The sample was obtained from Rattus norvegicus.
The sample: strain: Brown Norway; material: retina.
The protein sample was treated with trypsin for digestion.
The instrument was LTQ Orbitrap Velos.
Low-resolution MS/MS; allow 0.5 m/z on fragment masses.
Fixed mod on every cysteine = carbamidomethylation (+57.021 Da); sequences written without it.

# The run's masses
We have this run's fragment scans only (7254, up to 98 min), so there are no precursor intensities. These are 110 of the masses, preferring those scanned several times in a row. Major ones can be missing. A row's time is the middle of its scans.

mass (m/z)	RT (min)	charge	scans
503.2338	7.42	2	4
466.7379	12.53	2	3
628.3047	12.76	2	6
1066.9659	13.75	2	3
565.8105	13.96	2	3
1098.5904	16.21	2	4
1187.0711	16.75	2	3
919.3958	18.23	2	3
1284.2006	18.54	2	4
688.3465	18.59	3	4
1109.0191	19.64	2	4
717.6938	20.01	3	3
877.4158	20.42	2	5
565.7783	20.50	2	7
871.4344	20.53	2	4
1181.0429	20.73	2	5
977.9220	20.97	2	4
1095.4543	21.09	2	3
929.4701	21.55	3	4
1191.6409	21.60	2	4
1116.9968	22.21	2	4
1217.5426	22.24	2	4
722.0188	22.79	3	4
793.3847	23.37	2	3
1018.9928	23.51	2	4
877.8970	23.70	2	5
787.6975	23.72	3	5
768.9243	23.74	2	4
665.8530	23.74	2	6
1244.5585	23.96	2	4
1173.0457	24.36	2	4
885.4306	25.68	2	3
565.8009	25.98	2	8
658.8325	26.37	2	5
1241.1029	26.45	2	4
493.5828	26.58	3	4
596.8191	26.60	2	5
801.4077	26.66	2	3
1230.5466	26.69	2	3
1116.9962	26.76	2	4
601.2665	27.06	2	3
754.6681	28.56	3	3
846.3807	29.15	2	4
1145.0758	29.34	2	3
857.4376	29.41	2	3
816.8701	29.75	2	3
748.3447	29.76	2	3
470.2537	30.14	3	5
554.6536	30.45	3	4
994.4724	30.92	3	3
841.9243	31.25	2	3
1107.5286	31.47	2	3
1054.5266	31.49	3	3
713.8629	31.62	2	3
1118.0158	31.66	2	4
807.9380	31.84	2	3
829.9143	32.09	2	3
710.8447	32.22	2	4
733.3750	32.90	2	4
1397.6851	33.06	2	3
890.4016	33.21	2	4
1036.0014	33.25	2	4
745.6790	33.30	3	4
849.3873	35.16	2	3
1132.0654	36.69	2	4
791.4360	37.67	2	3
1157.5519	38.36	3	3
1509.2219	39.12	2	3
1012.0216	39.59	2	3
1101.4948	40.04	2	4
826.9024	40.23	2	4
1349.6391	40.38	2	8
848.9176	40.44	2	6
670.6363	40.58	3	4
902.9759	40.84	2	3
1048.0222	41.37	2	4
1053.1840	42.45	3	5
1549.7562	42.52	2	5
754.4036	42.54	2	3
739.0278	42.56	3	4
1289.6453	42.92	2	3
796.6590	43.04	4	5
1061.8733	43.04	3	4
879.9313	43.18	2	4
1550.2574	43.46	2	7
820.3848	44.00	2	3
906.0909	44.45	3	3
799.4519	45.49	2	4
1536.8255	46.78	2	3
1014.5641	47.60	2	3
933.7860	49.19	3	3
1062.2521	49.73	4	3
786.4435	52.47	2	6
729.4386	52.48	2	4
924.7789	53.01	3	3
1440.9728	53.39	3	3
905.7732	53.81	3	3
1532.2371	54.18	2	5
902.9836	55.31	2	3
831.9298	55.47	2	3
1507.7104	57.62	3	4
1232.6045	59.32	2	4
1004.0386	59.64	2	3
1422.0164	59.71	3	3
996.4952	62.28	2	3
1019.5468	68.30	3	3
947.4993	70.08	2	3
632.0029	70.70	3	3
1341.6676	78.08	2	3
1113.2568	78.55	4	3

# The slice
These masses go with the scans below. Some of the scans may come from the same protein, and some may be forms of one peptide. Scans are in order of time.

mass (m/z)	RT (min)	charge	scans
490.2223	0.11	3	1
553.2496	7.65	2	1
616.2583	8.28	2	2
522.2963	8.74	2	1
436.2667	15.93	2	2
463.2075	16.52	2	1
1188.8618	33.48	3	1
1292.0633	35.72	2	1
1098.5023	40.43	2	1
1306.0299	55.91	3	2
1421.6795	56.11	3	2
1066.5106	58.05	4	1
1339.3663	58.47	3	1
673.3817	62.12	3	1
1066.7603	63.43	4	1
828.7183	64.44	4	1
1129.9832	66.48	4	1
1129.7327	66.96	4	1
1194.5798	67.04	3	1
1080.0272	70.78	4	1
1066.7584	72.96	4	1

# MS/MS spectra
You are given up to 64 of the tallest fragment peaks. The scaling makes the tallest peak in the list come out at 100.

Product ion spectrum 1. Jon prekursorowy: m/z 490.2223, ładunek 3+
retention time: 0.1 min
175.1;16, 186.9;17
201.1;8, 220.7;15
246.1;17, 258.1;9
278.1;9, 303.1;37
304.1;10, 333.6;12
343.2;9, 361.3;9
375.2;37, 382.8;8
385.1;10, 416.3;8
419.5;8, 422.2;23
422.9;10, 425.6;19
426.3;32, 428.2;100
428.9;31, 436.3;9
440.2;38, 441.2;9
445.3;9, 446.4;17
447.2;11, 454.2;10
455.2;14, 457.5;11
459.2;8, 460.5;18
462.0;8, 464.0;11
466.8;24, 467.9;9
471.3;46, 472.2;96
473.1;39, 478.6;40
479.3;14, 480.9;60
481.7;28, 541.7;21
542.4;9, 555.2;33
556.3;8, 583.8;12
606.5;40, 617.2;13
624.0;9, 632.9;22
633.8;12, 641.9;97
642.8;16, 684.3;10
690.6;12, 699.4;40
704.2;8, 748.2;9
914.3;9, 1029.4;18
Marked peaks:
mz,ion
175.1,y1 +R
303.1,y2 +Q
440.2,y3 +H
220.7,y3^2
555.2,y4 +D
278.1,y4^2
684.3,y5 +E
464.0,y7^2 +QN
541.7,y8^2 +R
606.5,y9^2 +E
641.9,y10^2 +A
428.2,y10^3
699.4,y11^2 +D
466.8,y11^3
186.9,b2 +AD
258.1,b3 +A
914.3,b8
457.5,b8^2
1029.4,b9 +D
583.8,b10^2 +H
441.2,y3 isotope
556.3,y4 isotope
Interpretation: ADAERQNEDHQR
Probability: 0.99
From: Keratin, type I cytoskeletal 12 (Krt12, Q6IFW5) (or a close relative), a common contaminant

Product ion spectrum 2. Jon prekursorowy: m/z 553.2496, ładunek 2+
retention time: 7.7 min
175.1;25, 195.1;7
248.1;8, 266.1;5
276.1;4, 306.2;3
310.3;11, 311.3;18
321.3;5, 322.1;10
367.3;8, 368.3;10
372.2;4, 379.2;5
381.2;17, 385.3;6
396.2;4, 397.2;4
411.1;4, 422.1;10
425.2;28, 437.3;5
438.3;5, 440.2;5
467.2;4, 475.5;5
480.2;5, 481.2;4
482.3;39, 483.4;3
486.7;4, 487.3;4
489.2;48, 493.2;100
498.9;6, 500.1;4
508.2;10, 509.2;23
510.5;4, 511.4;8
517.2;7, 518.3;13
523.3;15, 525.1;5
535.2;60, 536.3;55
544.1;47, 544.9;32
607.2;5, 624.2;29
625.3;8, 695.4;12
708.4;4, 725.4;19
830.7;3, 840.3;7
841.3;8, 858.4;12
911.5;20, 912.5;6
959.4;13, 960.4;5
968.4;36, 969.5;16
Marked peaks:
mz,ion
482.3,y4
725.4,y6 +QD
911.5,y8 +AD
968.4,y9 +G
195.1,b2 +HG
266.1,b3 +A
381.2,b4 +D
509.2,b5 +Q
624.2,b6 +D
695.4,b7 +A
858.4,b8 +Y
959.4,b9 +T
708.4,y6-17
607.2,b6-17
841.3,b8-17
248.1,b3-18 or y2
544.1,prec-18^2
483.4,y4 isotope
625.3,b6 isotope
912.5,y8 isotope
960.4,b9 isotope
969.5,y9 isotope
Interpretation: HGADQDAYTK
Probability: 0.99
From: Ankyrin 2 (Ank2, F1M5N3)

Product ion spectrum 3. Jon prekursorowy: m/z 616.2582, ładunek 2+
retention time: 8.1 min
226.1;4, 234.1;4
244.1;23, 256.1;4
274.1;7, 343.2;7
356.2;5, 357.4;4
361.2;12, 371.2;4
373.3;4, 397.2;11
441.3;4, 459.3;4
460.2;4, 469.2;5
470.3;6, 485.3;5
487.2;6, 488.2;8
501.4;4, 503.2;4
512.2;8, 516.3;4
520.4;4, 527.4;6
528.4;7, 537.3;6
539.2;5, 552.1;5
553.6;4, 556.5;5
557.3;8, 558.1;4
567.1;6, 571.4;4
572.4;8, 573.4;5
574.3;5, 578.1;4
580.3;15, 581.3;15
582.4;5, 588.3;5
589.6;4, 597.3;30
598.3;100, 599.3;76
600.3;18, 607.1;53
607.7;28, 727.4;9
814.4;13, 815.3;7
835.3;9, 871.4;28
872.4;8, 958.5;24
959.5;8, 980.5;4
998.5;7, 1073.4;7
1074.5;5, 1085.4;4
Marked peaks:
mz,ion
234.1,y2 +SK
397.2,y3 +Y
512.2,y4 +D
727.4,y6 +QS
814.4,y7 +S
871.4,y8 +G
958.5,y9 +S
1073.4,y10 +D
537.3,y10^2
274.1,b3 +TGD
361.2,b4 +S
835.3,b9
1085.4,b11 +YS
256.1,b3-18
343.2,b4-18
487.2,b6-18
607.1,prec-18^2
815.3,y7 isotope
872.4,y8 isotope
959.5,y9 isotope
1074.5,y10 isotope
Interpretation: TGDSGSQSDYSK
Probability: 0.99
From: Keratin, type I cytoskeletal 12 (Krt12, Q6IFW5) (or a close relative), a common contaminant

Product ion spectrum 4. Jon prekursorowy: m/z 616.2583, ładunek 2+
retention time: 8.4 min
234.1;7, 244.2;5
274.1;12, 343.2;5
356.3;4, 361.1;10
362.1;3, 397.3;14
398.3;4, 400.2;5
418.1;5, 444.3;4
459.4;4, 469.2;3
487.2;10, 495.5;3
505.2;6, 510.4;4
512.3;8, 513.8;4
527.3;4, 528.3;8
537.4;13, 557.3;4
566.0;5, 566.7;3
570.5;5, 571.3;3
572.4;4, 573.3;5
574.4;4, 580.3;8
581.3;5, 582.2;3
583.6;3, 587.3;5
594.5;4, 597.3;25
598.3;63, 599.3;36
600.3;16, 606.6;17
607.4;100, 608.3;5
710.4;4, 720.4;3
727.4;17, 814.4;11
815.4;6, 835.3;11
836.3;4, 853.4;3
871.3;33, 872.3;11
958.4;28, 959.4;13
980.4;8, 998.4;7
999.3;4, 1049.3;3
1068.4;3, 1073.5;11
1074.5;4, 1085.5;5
Same precursor as scan 3 and at about the same time. The peaks in common include that scan's y3, y4, y6, y7, y8, y9, y10 and y10^2.
Marked peaks:
mz,ion
234.1,y2 +SK
397.3,y3 +Y
512.3,y4 +D
727.4,y6 +QS
814.4,y7 +S
871.3,y8 +G
958.4,y9 +S
1073.5,y10 +D
537.4,y10^2
274.1,b3 +TGD
361.1,b4 +S
418.1,b5 +G
505.2,b6 +S
720.4,b8 +QS
835.3,b9 +D
998.4,b10 +Y
1085.5,b11 +S
853.4,y8-18
528.3,y10-18^2
343.2,b4-18
400.2,b5-18
487.2,b6-18
980.4,b10-18
1068.4,b11-17
607.4,prec-18^2
362.1,b4 isotope
398.3,y3 isotope
815.4,y7 isotope
836.3,b9 isotope
872.3,y8 isotope
959.4,y9 isotope
999.3,b10 isotope
1074.5,y10 isotope
Interpretation: TGDSGSQSDYSK
Probability: 0.99
From: Keratin, type I cytoskeletal 12 (Krt12, Q6IFW5) (or a close relative), a common contaminant

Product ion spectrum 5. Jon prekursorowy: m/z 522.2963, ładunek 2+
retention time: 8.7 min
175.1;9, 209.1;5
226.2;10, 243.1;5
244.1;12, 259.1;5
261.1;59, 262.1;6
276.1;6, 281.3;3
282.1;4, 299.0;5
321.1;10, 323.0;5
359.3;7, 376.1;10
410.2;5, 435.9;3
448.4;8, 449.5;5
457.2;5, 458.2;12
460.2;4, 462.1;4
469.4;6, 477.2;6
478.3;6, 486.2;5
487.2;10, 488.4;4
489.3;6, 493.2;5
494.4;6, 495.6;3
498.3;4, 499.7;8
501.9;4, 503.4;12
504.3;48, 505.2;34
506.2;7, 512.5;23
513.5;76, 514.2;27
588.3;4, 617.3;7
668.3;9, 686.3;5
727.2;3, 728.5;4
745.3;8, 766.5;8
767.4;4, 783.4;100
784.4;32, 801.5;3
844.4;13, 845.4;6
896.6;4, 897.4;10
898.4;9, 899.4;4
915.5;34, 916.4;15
Marked peaks:
mz,ion
261.1,y2 +NK
376.1,y3 +D
489.3,y4 +L
617.3,y5 +Q
745.3,y6 +Q
844.4,y7 +V
915.5,y8 +A
458.2,y8^2
668.3,b6
783.4,b7 +D
897.4,b8 +N
243.1,y2-18
244.1,y2-17
727.2,y6-18
281.3,b3-18
282.1,b3-17
410.2,b4-17
766.5,b7-17
513.5,prec-18^2
767.4,b7-17 isotope
784.4,b7 isotope
845.4,y7 isotope
916.4,y8 isotope
Interpretation: KAVQQLDNK
Probability: 0.99
From: UPF0729 protein C18orf32 homolog (B1WC88)

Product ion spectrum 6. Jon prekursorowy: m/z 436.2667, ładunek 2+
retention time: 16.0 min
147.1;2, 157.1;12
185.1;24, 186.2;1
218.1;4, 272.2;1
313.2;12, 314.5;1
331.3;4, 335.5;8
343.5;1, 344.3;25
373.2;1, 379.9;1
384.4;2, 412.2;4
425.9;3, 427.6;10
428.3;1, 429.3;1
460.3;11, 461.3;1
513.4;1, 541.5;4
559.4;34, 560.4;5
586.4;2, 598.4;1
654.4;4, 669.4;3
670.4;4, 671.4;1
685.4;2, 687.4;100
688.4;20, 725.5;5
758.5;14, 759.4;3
Marked peaks:
mz,ion
147.1,y1 +K
218.1,y2 +A
331.3,y3 +L
460.3,y4 +E
559.4,y5 +V
687.4,y6 +Q
344.3,y6^2
758.5,y7 +A
185.1,b2 +LA
313.2,b3 +Q
412.2,b4 +V
654.4,b6 +EL
725.5,b7 +A
669.4,y6-18
670.4,y6-17
335.5,y6-18^2
157.1,a2
427.6,prec-18^2
461.3,y4 isotope
560.4,y5 isotope
671.4,y6-17 isotope
688.4,y6 isotope
759.4,y7 isotope
Interpretation: LAQVELAK
Probability: 0.99
From: Grifin (Grifin, O88644)

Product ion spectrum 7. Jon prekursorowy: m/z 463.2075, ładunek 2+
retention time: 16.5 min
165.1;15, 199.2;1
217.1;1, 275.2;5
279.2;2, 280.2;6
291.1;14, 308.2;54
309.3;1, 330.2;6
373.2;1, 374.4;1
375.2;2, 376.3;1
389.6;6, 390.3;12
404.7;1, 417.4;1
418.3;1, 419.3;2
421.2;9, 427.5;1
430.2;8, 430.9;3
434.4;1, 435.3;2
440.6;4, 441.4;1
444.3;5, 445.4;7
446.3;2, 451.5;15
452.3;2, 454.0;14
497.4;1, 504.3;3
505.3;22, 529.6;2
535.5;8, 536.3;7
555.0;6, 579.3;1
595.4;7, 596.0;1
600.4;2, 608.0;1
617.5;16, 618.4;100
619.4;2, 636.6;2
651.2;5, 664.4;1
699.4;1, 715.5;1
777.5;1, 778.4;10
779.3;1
Marked peaks:
mz,ion
308.2,y3 +MSA
390.3,b3 +EFL
504.3,b4 +N
618.4,b5 +N
291.1,y3-17
778.4,y7-18
454.0,prec-18^2
619.4,b5 isotope
779.3,y7-18 isotope
Interpretation: EFLNNMSA
Probability: 0.60
From: Lysophospholipase D GDPD1 (Gdpd1, Q0VGK4), if the peptide is right

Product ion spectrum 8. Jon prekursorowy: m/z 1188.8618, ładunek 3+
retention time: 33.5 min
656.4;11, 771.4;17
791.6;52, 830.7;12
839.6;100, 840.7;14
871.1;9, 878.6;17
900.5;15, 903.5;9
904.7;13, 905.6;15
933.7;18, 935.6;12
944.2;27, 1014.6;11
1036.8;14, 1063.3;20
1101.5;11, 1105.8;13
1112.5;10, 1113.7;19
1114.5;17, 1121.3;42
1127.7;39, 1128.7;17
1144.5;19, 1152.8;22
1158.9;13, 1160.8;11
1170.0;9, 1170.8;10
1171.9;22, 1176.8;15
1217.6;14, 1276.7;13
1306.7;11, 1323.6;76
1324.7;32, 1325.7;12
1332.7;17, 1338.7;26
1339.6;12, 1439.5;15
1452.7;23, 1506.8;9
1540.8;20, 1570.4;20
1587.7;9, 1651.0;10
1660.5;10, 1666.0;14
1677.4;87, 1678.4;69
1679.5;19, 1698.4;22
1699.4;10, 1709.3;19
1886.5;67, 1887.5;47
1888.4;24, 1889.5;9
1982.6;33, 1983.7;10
Marked peaks:
mz,ion
656.4,y6
771.4,y7 +D
900.5,y8 +E
1127.7,y10 +NI
1323.6,y12 +PV
1452.7,y13 +E
933.7,y17^2
1063.3,y19^2 +MQ
1113.7,y20^2 +T
1506.8,y27^2
1101.5,y30^3 +SSD
1338.7,b12
1439.5,b13 +T
878.6,b16^2 +MQG
944.2,b17^2 +M
1121.3,b20^2 +PQE
1332.7,b24^2
1540.8,b28^2
1666.0,b30^2 +SY
1709.3,b31^2 +S
1306.7,y12-17
839.6,y15^2 or b8
1170.0,y21^2 or b21^2
1128.7,y10 isotope
1324.7,y12 isotope
1339.6,b12 isotope
Interpretation: YVSSDGTEKEEITMQGMPQEPVNIEDGDSYSK isolated at M+1
Probability: 0.99
From: Ankyrin 2 (Ank2, F1M5N3)

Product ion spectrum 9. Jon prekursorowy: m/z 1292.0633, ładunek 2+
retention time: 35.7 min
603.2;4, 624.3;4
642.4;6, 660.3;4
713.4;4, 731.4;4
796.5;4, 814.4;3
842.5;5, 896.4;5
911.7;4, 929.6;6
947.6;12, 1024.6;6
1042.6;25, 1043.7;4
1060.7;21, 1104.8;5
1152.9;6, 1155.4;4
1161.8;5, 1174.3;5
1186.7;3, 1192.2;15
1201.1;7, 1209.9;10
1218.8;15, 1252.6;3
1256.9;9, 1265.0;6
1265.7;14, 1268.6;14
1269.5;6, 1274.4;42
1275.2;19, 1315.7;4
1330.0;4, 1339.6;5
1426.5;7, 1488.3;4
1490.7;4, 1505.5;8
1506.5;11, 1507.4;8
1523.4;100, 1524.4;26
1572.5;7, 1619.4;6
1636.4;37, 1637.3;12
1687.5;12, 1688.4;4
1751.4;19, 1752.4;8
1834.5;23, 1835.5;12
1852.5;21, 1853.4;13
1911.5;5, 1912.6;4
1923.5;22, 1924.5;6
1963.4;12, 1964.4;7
Marked peaks:
mz,ion
1523.4,y13
1636.4,y14 +L
1751.4,y15 +D
1852.5,y16 +T
1923.5,y17 +A
1192.2,y22^2
1572.5,b16
1687.5,b17 +D
1963.4,b19 +FE
1505.5,y13-18
1619.4,y14-17
1834.5,b18 or y16-18
1524.4,y13 isotope
1637.3,y14 isotope
1688.4,b17 isotope
1752.4,y15 isotope
1853.4,y16 isotope
1924.5,y17 isotope
1964.4,b19 isotope
Interpretation: SLGDSSLATDLPSAKEDFEEDNNE
Probability: 0.99
From: a variant or close relative of Ankyrin 2 (Ank2, F1M5N3)

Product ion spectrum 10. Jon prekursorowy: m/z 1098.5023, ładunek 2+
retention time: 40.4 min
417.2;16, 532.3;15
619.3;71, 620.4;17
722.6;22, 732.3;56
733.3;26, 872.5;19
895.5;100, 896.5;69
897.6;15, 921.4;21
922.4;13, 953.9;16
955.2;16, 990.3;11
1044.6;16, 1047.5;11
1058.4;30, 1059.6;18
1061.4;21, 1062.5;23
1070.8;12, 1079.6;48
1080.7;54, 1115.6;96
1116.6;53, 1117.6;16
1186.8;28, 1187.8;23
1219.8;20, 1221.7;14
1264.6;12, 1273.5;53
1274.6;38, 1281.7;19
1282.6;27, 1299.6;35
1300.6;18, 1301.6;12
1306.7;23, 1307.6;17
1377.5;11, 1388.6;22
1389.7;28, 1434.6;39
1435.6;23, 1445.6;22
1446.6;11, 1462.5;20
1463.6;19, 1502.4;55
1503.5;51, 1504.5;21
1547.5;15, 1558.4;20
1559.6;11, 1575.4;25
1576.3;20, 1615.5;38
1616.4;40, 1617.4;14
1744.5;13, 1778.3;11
Marked peaks: no ion series assigned
Interpretation: no peptide assigned

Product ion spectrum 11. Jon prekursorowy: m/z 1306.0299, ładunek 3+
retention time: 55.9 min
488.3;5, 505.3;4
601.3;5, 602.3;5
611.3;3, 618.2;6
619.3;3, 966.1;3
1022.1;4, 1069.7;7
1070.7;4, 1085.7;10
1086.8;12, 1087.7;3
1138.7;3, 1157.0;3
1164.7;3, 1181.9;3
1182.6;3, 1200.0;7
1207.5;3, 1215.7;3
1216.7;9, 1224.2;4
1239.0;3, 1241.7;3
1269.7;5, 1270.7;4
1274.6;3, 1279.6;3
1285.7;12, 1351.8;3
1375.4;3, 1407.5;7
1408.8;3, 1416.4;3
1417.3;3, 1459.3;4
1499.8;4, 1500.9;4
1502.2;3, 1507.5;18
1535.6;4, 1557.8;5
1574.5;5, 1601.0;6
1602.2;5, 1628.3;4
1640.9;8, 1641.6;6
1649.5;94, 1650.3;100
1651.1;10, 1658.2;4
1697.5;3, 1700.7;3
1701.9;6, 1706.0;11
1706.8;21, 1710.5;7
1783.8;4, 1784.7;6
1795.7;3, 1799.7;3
Marked peaks:
mz,ion
1069.7,y10
1182.6,y11 +L
1269.7,y12 +S
1085.7,y20^2
1601.0,y30^2
1649.5,y31^2 +P
1706.0,y32^2 +I
505.3,b5
618.2,b6 +I
1216.7,b23^2
1351.8,y13-17
488.3,b5-17
601.3,b6-17
1279.6,b13-18
619.3,b6 isotope
1070.7,y10 isotope
1270.7,y12 isotope
Interpretation: NSFGVIPSTPLAIHTPLM(+15.99)PNQSIDVSLPLNTLGPVMK isolated at M+1
Probability: 0.40
Other contenders: NSFGVIPSTPLAIHTPLM(+15.99)PN(+0.98)QSIDVSLPLNTLGPVMK, 0.20; NSFGVIPSTPLAIHTPLM(+15.99)PNQ(+0.98)SIDVSLPLNTLGPVMK, 0.15; NSFGVIPSTPLAIHTPLMPNQSIDVSLPLN(+0.98)TLGPVM(+15.99)K, 0.10
From: AP-2 complex subunit beta (Ap2b1, P62944), if the peptide is right

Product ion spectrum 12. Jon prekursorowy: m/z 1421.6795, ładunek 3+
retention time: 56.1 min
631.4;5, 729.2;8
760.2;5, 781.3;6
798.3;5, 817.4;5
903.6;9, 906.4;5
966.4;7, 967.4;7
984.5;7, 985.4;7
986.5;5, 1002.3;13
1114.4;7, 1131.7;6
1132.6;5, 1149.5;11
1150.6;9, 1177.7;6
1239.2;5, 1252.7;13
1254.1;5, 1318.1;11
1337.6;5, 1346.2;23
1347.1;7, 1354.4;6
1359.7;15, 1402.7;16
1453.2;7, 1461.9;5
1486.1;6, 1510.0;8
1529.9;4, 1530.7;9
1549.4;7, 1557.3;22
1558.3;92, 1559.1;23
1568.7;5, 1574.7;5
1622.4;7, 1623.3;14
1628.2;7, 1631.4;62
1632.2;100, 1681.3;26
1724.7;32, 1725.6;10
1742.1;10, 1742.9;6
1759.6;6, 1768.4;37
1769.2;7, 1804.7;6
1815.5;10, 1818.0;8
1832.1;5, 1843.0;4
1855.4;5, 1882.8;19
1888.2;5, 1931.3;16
Marked peaks:
mz,ion
1530.7,y12
1252.7,y21^2
1631.4,y28^2
1681.3,y29^2 +V
1724.7,y30^2 +S
729.2,b6
903.6,b8 +SS
1149.5,b10 +VF
1359.7,b12 +PL
1622.4,y28-18^2
798.3,b7-18
984.5,b9-18
985.4,b9-17
1002.3,b9 or b18^2
986.5,b9-17 isotope
1150.6,b10 isotope
Interpretation: WGQEEVSSVFPLTLGEPFEVEVSADTEHFHIYAQEQK
Probability: 0.60
From: Grifin (Grifin, O88644), if the peptide is right

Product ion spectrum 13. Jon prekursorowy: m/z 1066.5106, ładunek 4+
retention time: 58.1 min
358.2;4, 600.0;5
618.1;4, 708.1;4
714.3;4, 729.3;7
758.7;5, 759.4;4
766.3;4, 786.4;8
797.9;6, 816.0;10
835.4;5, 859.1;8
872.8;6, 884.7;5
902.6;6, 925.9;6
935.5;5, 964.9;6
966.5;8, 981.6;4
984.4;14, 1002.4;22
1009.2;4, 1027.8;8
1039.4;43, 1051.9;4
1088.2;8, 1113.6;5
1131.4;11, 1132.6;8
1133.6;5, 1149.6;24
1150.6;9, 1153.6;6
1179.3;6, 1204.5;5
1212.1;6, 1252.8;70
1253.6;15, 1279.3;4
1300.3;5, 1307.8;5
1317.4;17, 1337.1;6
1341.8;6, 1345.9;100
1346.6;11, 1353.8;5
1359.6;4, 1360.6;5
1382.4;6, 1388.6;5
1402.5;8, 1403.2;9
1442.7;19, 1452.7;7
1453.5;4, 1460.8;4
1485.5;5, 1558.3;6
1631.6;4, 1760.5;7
Marked peaks:
mz,ion
766.3,y6
859.1,y14^2
902.6,y15^2 +S
1252.8,y21^2
1317.4,y22^2 +E
1345.9,y23^2 +G
1452.7,y25^2 +TL
1088.2,y28^3 +FPL
1212.1,y32^3
729.3,b6
1002.4,b9 +SSV
1149.6,b10 +F
1359.6,b12 +PL
1460.8,b13 +T
984.4,b9-18
1131.4,b10-18
1442.7,b13-18
816.0,b15^2 or b7
1132.6,b10-18 isotope
1150.6,b10 isotope
Interpretation: WGQEEVSSVFPLTLGEPFEVEVSADTEHFHIYAQEQK
Probability: 0.90
From: Grifin (Grifin, O88644)

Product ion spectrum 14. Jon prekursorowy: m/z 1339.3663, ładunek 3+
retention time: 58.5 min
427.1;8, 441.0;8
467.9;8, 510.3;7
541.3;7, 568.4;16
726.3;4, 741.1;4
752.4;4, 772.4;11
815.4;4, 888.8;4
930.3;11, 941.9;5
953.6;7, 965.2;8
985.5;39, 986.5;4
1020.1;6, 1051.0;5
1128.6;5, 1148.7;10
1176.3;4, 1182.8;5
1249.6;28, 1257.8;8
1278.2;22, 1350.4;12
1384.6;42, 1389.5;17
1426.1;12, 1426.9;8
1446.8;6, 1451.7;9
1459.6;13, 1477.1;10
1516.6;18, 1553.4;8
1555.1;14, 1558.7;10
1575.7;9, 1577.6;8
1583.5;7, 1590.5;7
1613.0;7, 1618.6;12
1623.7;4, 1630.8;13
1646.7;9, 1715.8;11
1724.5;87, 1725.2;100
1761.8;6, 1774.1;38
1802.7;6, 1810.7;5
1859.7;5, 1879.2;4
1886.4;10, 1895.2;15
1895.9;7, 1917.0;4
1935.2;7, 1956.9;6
Marked peaks:
mz,ion
985.5,y9
1148.7,y10 +Y
1249.6,y11 +T
1575.7,y14 +NIV
1646.7,y15 +A
1555.1,y27^2
1590.5,y28^2 +A
1725.2,y31^2 +PDG
1774.1,y32^2 +V
568.4,b5
1278.2,b23^2
1384.6,b25^2 +IV
1516.6,b27^2 +TY
1879.2,b34^2
1558.7,y14-17
1715.8,y31-18^2
1886.4,y34-18^2
1426.1,b26-18^2 or b26-17^2
986.5,y9 isotope
Interpretation: IIELVPDGAPYITCITKEENIANIVTYPDDGLIDLK
Probability: 0.90
From: Sodium/potassium-transporting ATPase subunit beta-3 (Atp1b3, Q63377)

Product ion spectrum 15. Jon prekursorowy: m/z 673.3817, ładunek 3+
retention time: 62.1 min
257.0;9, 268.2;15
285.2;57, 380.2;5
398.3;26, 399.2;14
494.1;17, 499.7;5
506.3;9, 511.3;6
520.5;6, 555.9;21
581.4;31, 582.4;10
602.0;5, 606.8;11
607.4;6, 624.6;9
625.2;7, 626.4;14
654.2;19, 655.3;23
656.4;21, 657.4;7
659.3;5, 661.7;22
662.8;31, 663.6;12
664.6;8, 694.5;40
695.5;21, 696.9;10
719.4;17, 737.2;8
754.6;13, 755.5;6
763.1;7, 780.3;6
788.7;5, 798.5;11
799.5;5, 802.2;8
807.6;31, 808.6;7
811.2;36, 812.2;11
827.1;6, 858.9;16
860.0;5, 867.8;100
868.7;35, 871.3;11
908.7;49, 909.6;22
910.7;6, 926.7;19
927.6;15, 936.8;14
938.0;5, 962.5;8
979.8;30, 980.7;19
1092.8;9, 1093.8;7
Marked peaks:
mz,ion
581.4,y5
694.5,y6 +I
807.6,y7 +L
908.7,y8 +T
979.8,y9 +A
1092.8,y10 +I
696.9,y13^2 +GDK
754.6,y14^2 +D
811.2,y15^2 +I
867.8,y16^2 +L
285.2,b2 +FH
398.3,b3 +L
511.3,b4 +I
626.4,b5 +D
520.5,b9^2
555.9,b10^2 +A
606.8,b11^2 +T
662.8,b12^2 +L
719.4,b13^2 +I
763.1,b14^2 +S
936.8,b17^2 +SFL
602.0,y11-18^2
802.2,y15-18^2
380.2,b3-18
780.3,b7-18
582.4,y5 isotope
695.5,y6 isotope
808.6,y7 isotope
909.6,y8 isotope
980.7,y9 isotope
1093.8,y10 isotope
Interpretation: FHLIDGDKIATLISSFLK
Probability: 0.99
From: Phosphoacetylglucosamine mutase (Pgm3, A6I1U8)

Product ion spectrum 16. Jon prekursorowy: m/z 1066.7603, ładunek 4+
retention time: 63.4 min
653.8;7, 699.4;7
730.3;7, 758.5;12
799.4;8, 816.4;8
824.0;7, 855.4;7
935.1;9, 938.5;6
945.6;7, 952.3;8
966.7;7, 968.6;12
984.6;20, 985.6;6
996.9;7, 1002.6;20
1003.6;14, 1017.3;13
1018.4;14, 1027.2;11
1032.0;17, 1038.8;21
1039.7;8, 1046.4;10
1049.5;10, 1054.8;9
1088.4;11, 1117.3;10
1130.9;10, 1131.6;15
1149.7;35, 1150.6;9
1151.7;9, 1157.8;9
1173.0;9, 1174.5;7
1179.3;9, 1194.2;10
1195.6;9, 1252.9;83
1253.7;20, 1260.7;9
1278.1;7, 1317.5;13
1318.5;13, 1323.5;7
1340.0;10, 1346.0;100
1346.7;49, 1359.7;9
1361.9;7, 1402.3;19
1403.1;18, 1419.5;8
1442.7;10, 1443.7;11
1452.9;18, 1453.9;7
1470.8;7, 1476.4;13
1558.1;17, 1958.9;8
Marked peaks:
mz,ion
952.3,y16^2
1130.9,y19^2 +EVE
1252.9,y21^2 +PF
1317.5,y22^2 +E
1346.0,y23^2 +G
1402.3,y24^2 +L
935.1,y24^3
1452.9,y25^2 +T
1558.1,y27^2 +PL
1179.3,y31^3
816.4,b7
1149.7,b10 +SVF
1359.7,b12 +PL
799.4,b7-17
1131.6,b10-18
1442.7,b13-18
1002.6,b9 or b18^2
1443.7,b13-17 or y25-18^2
1150.6,b10 isotope
Interpretation: WGQEEVSSVFPLTLGEPFEVEVSADTEHFHIYAQEQK isolated at M+1
Probability: 0.35
Other contenders: WGQEEVSSVFPLTLGEPFEVEVSADTEHFHIYAQEQ(+0.98)K, 0.25; WGQEEVSSVFPLTLGEPFEVEVSADTEHFHIYAQ(+0.98)EQK, 0.25
From: Grifin (Grifin, O88644)

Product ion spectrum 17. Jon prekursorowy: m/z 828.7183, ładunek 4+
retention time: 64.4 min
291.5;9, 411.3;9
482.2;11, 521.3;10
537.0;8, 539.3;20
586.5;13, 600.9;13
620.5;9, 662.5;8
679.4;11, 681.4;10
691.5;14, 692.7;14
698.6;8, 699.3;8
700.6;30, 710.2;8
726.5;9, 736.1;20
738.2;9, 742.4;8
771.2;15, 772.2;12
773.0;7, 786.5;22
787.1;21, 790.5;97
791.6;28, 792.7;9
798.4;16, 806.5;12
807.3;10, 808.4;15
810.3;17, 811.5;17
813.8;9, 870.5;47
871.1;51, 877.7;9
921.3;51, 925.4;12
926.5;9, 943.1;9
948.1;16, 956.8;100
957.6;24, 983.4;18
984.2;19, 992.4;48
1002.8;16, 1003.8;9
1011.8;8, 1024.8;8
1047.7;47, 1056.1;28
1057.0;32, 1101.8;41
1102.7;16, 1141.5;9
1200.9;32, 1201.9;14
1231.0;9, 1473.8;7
Marked peaks:
mz,ion
1024.8,y9
586.5,y10^2 +F
692.7,y12^2 +LV
870.5,y16^2
921.3,y17^2 +T
956.8,y18^2 +A
992.4,y19^2 +A
1056.1,y20^2 +Q
521.3,b5
620.5,b6 +V
691.5,b7 +A
790.5,b8 +V
1002.8,b10 +PD
1101.8,b11 +V
1200.9,b12 +V
700.6,b14^2 +QA
786.5,b16^2 +AT
983.4,y19-18^2
698.6,y20-18^3
791.6,b8 isotope
1003.8,b10 isotope
1102.7,b11 isotope
1201.9,b12 isotope
Interpretation: LPPNVVAVPDVVQAATGADILVFVVPHQFIGK isolated at M+1
Probability: 0.90
From: Glycerol-3-phosphate dehydrogenase [NAD(+)], cytoplasmic (Gpd1, O35077)

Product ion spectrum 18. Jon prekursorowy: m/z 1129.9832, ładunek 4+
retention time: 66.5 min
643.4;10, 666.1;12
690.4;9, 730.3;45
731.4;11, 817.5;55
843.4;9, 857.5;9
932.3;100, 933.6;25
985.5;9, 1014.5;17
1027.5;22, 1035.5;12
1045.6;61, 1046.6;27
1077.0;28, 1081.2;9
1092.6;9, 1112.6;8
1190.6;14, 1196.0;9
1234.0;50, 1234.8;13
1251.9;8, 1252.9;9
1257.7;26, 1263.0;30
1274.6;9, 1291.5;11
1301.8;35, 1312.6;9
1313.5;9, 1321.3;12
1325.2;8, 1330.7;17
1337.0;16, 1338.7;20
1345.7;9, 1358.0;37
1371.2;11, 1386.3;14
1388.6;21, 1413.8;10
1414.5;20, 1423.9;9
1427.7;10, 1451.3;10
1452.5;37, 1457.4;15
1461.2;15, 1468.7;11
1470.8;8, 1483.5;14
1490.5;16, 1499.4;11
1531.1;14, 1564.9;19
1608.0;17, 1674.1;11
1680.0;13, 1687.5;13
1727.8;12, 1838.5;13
Marked peaks:
mz,ion
730.3,y6
817.5,y7 +S
932.3,y8 +D
1045.6,y9 +L
1388.6,y12 +DEV
1081.2,y19^2
1674.1,y28^2
1413.8,b23^2
1499.4,b25^2 +N(+0.98)G
1564.9,b26^2 +M
1687.5,b28^2 +DE
1196.0,b30^3 +VL
1234.0,b31^3 +D
1027.5,y9-18
1291.5,b21-18^2
1727.8,b29-18^2
731.4,y6 isotope
1046.6,y9 isotope
Interpretation: SENGDSWKEHFCEYTEDELNEILN(+0.98)GMDEVLDSPEDLEK
Probability: 0.35
Other contenders: SEN(+0.98)GDSWKEHFCEYTEDELNEILNGMDEVLDSPEDLEK, 0.30; SENGDSWKEHFCEYTEDELN(+0.98)EILNGMDEVLDSPEDLEK, 0.10
From: Ankyrin 2 (Ank2, F1M5N3), if the peptide is right

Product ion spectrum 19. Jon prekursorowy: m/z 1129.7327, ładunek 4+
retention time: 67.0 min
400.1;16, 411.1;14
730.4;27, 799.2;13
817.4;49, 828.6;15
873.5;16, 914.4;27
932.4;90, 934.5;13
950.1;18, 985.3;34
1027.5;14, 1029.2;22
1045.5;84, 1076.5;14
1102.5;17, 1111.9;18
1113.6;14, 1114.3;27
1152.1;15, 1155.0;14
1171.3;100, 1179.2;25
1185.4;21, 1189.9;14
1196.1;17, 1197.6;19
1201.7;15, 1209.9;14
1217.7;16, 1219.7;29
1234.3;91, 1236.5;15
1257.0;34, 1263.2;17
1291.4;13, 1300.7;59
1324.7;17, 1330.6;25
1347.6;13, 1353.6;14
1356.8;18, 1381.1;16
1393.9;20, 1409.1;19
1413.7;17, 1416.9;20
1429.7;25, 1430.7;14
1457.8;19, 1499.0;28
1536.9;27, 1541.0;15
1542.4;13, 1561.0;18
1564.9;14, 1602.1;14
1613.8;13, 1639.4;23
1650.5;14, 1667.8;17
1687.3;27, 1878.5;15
Marked peaks:
mz,ion
730.4,y6
817.4,y7 +S
932.4,y8 +D
1045.5,y9 +L
1201.7,y21^2
1179.2,b19^2
1236.5,b20^2 +N
1300.7,b21^2 +E
1413.7,b23^2 +IL
1499.0,b25^2 +NG
1564.9,b26^2 +M
1234.3,b31^3
1263.2,b32^3 +S
914.4,y8-18
1027.5,y9-18
Interpretation: SENGDSWKEHFCEYTEDELNEILNGMDEVLDSPEDLEK
Probability: 0.90
From: Ankyrin 2 (Ank2, F1M5N3)

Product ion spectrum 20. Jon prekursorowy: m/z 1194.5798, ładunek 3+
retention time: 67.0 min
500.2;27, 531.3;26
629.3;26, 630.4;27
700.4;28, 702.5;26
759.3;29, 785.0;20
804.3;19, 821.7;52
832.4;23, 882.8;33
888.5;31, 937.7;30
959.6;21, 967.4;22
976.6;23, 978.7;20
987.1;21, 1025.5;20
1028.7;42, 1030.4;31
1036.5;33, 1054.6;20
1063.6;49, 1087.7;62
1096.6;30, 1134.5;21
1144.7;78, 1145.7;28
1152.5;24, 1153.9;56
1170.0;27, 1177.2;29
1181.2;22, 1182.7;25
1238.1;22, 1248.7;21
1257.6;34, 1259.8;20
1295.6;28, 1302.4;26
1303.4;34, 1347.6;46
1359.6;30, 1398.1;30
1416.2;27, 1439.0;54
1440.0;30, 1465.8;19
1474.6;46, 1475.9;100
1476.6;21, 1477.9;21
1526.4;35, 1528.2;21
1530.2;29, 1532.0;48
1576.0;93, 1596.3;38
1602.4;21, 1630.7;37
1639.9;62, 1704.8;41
Marked peaks:
mz,ion
531.3,y4
630.4,y5 +V
888.5,y7 +EE
959.6,y8 +A
1144.7,y10 +GQ
1257.6,y11 +L
1398.1,y25^2
1347.6,b27^2
1526.4,b30^2 +EEV
1576.0,b31^2 +V
1639.9,b32^2 +Q
1704.8,b33^2 +E
1303.4,b26-18^2
1087.7,b12 or y9
1182.7,b13-18 or y21-18^2
1145.7,y10 isotope
Interpretation: ASGASILSTLAN(+0.98)LEGEETFEATMLGQAEEVVQER
Probability: 0.50
From: T-complex protein 1 subunit alpha (Tcp1, P28480), if the peptide is right

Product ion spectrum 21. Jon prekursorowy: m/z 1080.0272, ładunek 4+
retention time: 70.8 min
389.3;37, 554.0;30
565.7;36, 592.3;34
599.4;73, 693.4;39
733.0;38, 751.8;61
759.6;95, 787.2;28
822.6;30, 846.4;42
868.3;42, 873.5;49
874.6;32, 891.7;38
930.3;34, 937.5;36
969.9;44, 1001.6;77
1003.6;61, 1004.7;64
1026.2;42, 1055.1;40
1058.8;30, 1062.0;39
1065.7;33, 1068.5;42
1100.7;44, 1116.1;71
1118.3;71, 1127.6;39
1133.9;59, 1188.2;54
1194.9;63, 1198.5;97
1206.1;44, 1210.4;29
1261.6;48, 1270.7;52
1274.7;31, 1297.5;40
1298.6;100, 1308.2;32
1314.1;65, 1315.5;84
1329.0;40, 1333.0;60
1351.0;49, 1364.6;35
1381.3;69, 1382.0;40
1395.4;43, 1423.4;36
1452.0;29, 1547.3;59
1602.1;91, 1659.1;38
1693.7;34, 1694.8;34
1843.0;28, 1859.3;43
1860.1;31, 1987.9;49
Marked peaks:
mz,ion
389.3,y3 +DVR
599.4,y5 +PI
759.6,y6 +C
873.5,y7 +N
1001.6,y8 +Q
1381.3,b24^2
1659.1,b29^2
1843.0,b16-17
1860.1,b32^2 or b16
874.6,y7 isotope
Interpretation: FLGPEIFFHPEFAN(+0.98)PDFTQPISEVVDEVIQNCPIDVR
Probability: 0.50
Other contenders: FLGPEIFFHPEFANPDFTQ(+0.98)PISEVVDEVIQNCPIDVR, 0.25
From: Actin-related protein 3 (Actr3, Q4V7C7), if the peptide is right

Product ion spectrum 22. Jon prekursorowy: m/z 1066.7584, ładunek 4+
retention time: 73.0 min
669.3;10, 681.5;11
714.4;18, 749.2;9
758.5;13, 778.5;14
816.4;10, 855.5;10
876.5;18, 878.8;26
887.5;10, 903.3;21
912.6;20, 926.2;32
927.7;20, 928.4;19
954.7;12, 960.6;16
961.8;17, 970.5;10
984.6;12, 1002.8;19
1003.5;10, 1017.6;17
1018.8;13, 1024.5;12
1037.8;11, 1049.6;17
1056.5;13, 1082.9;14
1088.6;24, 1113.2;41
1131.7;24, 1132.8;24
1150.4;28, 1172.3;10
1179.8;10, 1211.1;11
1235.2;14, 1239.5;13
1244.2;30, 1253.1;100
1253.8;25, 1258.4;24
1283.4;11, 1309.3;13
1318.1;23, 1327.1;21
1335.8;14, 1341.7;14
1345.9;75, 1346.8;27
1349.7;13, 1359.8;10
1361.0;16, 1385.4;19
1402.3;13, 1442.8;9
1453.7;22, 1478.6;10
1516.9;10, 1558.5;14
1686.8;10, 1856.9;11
Marked peaks:
mz,ion
1017.6,y8
1253.1,y21^2
1345.9,y23^2 +GE
1558.5,y27^2
1088.6,y28^3 +F
1150.4,y30^3 +SV
816.4,b7
1359.8,b12
1856.9,b17
984.6,b9-18
1341.7,b12-18
1442.8,b13-18
1172.3,b21-18^2
903.3,b8 or y15^2
1018.8,y8 isotope
Interpretation: WGQEEVSSVFPLTLGEPFEVEVSADTEHFHIYAQEQ(+0.98)K
Probability: 0.35
Other contenders: WGQEEVSSVFPLTLGEPFEVEVSADTEHFHIYAQ(+0.98)EQK, 0.30; WGQEEVSSVFPLTLGEPFEVEVSADTEHFHIYAQEQK isolated at M+1, 0.15
From: Grifin (Grifin, O88644), if the peptide is right

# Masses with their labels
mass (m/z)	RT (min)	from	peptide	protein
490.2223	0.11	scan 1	ADAERQNEDHQR	Krt12 (or a close relative), a contaminant
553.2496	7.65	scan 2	HGADQDAYTK	Ank2
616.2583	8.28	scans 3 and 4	TGDSGSQSDYSK	Krt12 (or a close relative), a contaminant
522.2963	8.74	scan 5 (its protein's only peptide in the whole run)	KAVQQLDNK	UPF0729 protein C18orf32 homolog (B1WC88) (rests on one peptide)
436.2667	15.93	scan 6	LAQVELAK	Grifin
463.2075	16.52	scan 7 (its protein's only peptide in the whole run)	EFLNNMSA (uncertain)	Gdpd1, if the peptide is right (rests on one peptide)
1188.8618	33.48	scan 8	YVSSDGTEKEEITMQGMPQEPVNIEDGDSYSK isolated at M+1	Ank2
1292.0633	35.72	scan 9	SLGDSSLATDLPSAKEDFEEDNNE	a variant or close relative of Ank2
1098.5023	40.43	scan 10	no label	-
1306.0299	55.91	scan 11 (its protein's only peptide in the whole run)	NSFGVIPSTPLAIHTPLM(+15.99)PNQSIDVSLPLNTLGPVMK isolated at M+1 (only a guess)	Ap2b1, if the peptide is right (rests on one peptide)
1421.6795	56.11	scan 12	WGQEEVSSVFPLTLGEPFEVEVSADTEHFHIYAQEQK (uncertain)	Grifin, if the peptide is right
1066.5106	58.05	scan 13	WGQEEVSSVFPLTLGEPFEVEVSADTEHFHIYAQEQK	Grifin
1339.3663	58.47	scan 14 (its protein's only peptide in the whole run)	IIELVPDGAPYITCITKEENIANIVTYPDDGLIDLK	Atp1b3 (rests on one peptide)
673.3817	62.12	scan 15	FHLIDGDKIATLISSFLK	Pgm3
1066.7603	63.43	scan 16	WGQEEVSSVFPLTLGEPFEVEVSADTEHFHIYAQEQK isolated at M+1 (modification uncertain)	Grifin
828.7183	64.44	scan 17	LPPNVVAVPDVVQAATGADILVFVVPHQFIGK isolated at M+1	Gpd1
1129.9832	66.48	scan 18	SENGDSWKEHFCEYTEDELNEILN(+0.98)GMDEVLDSPEDLEK (only a guess)	Ank2, if the peptide is right
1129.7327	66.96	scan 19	SENGDSWKEHFCEYTEDELNEILNGMDEVLDSPEDLEK	Ank2
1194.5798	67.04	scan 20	ASGASILSTLAN(+0.98)LEGEETFEATMLGQAEEVVQER (uncertain)	Tcp1, if the peptide is right
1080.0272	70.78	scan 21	FLGPEIFFHPEFAN(+0.98)PDFTQPISEVVDEVIQNCPIDVR (only a guess)	Actr3, if the peptide is right
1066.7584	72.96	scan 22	WGQEEVSSVFPLTLGEPFEVEVSADTEHFHIYAQEQ(+0.98)K (only a guess)	Grifin, if the peptide is right

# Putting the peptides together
- Scans 1, 3 and 4: 2 peptides of Keratin, type I cytoskeletal 12 (Krt12, Q6IFW5), a common contaminant. These scans cover residues 156-167 and 365-376 of its 456 residues.
- Scans 2, 8, 9 and 19: 4 peptides of Ankyrin 2 (Ank2, F1M5N3) or of its close relatives. Scan 18 may belong here too.
- Scans 6, 13 and 16: 2 peptides of Grifin (Grifin, O88644). These scans cover residues 66-102 and 127-134 of its 144 residues. Scans 12 and 22 may belong here too.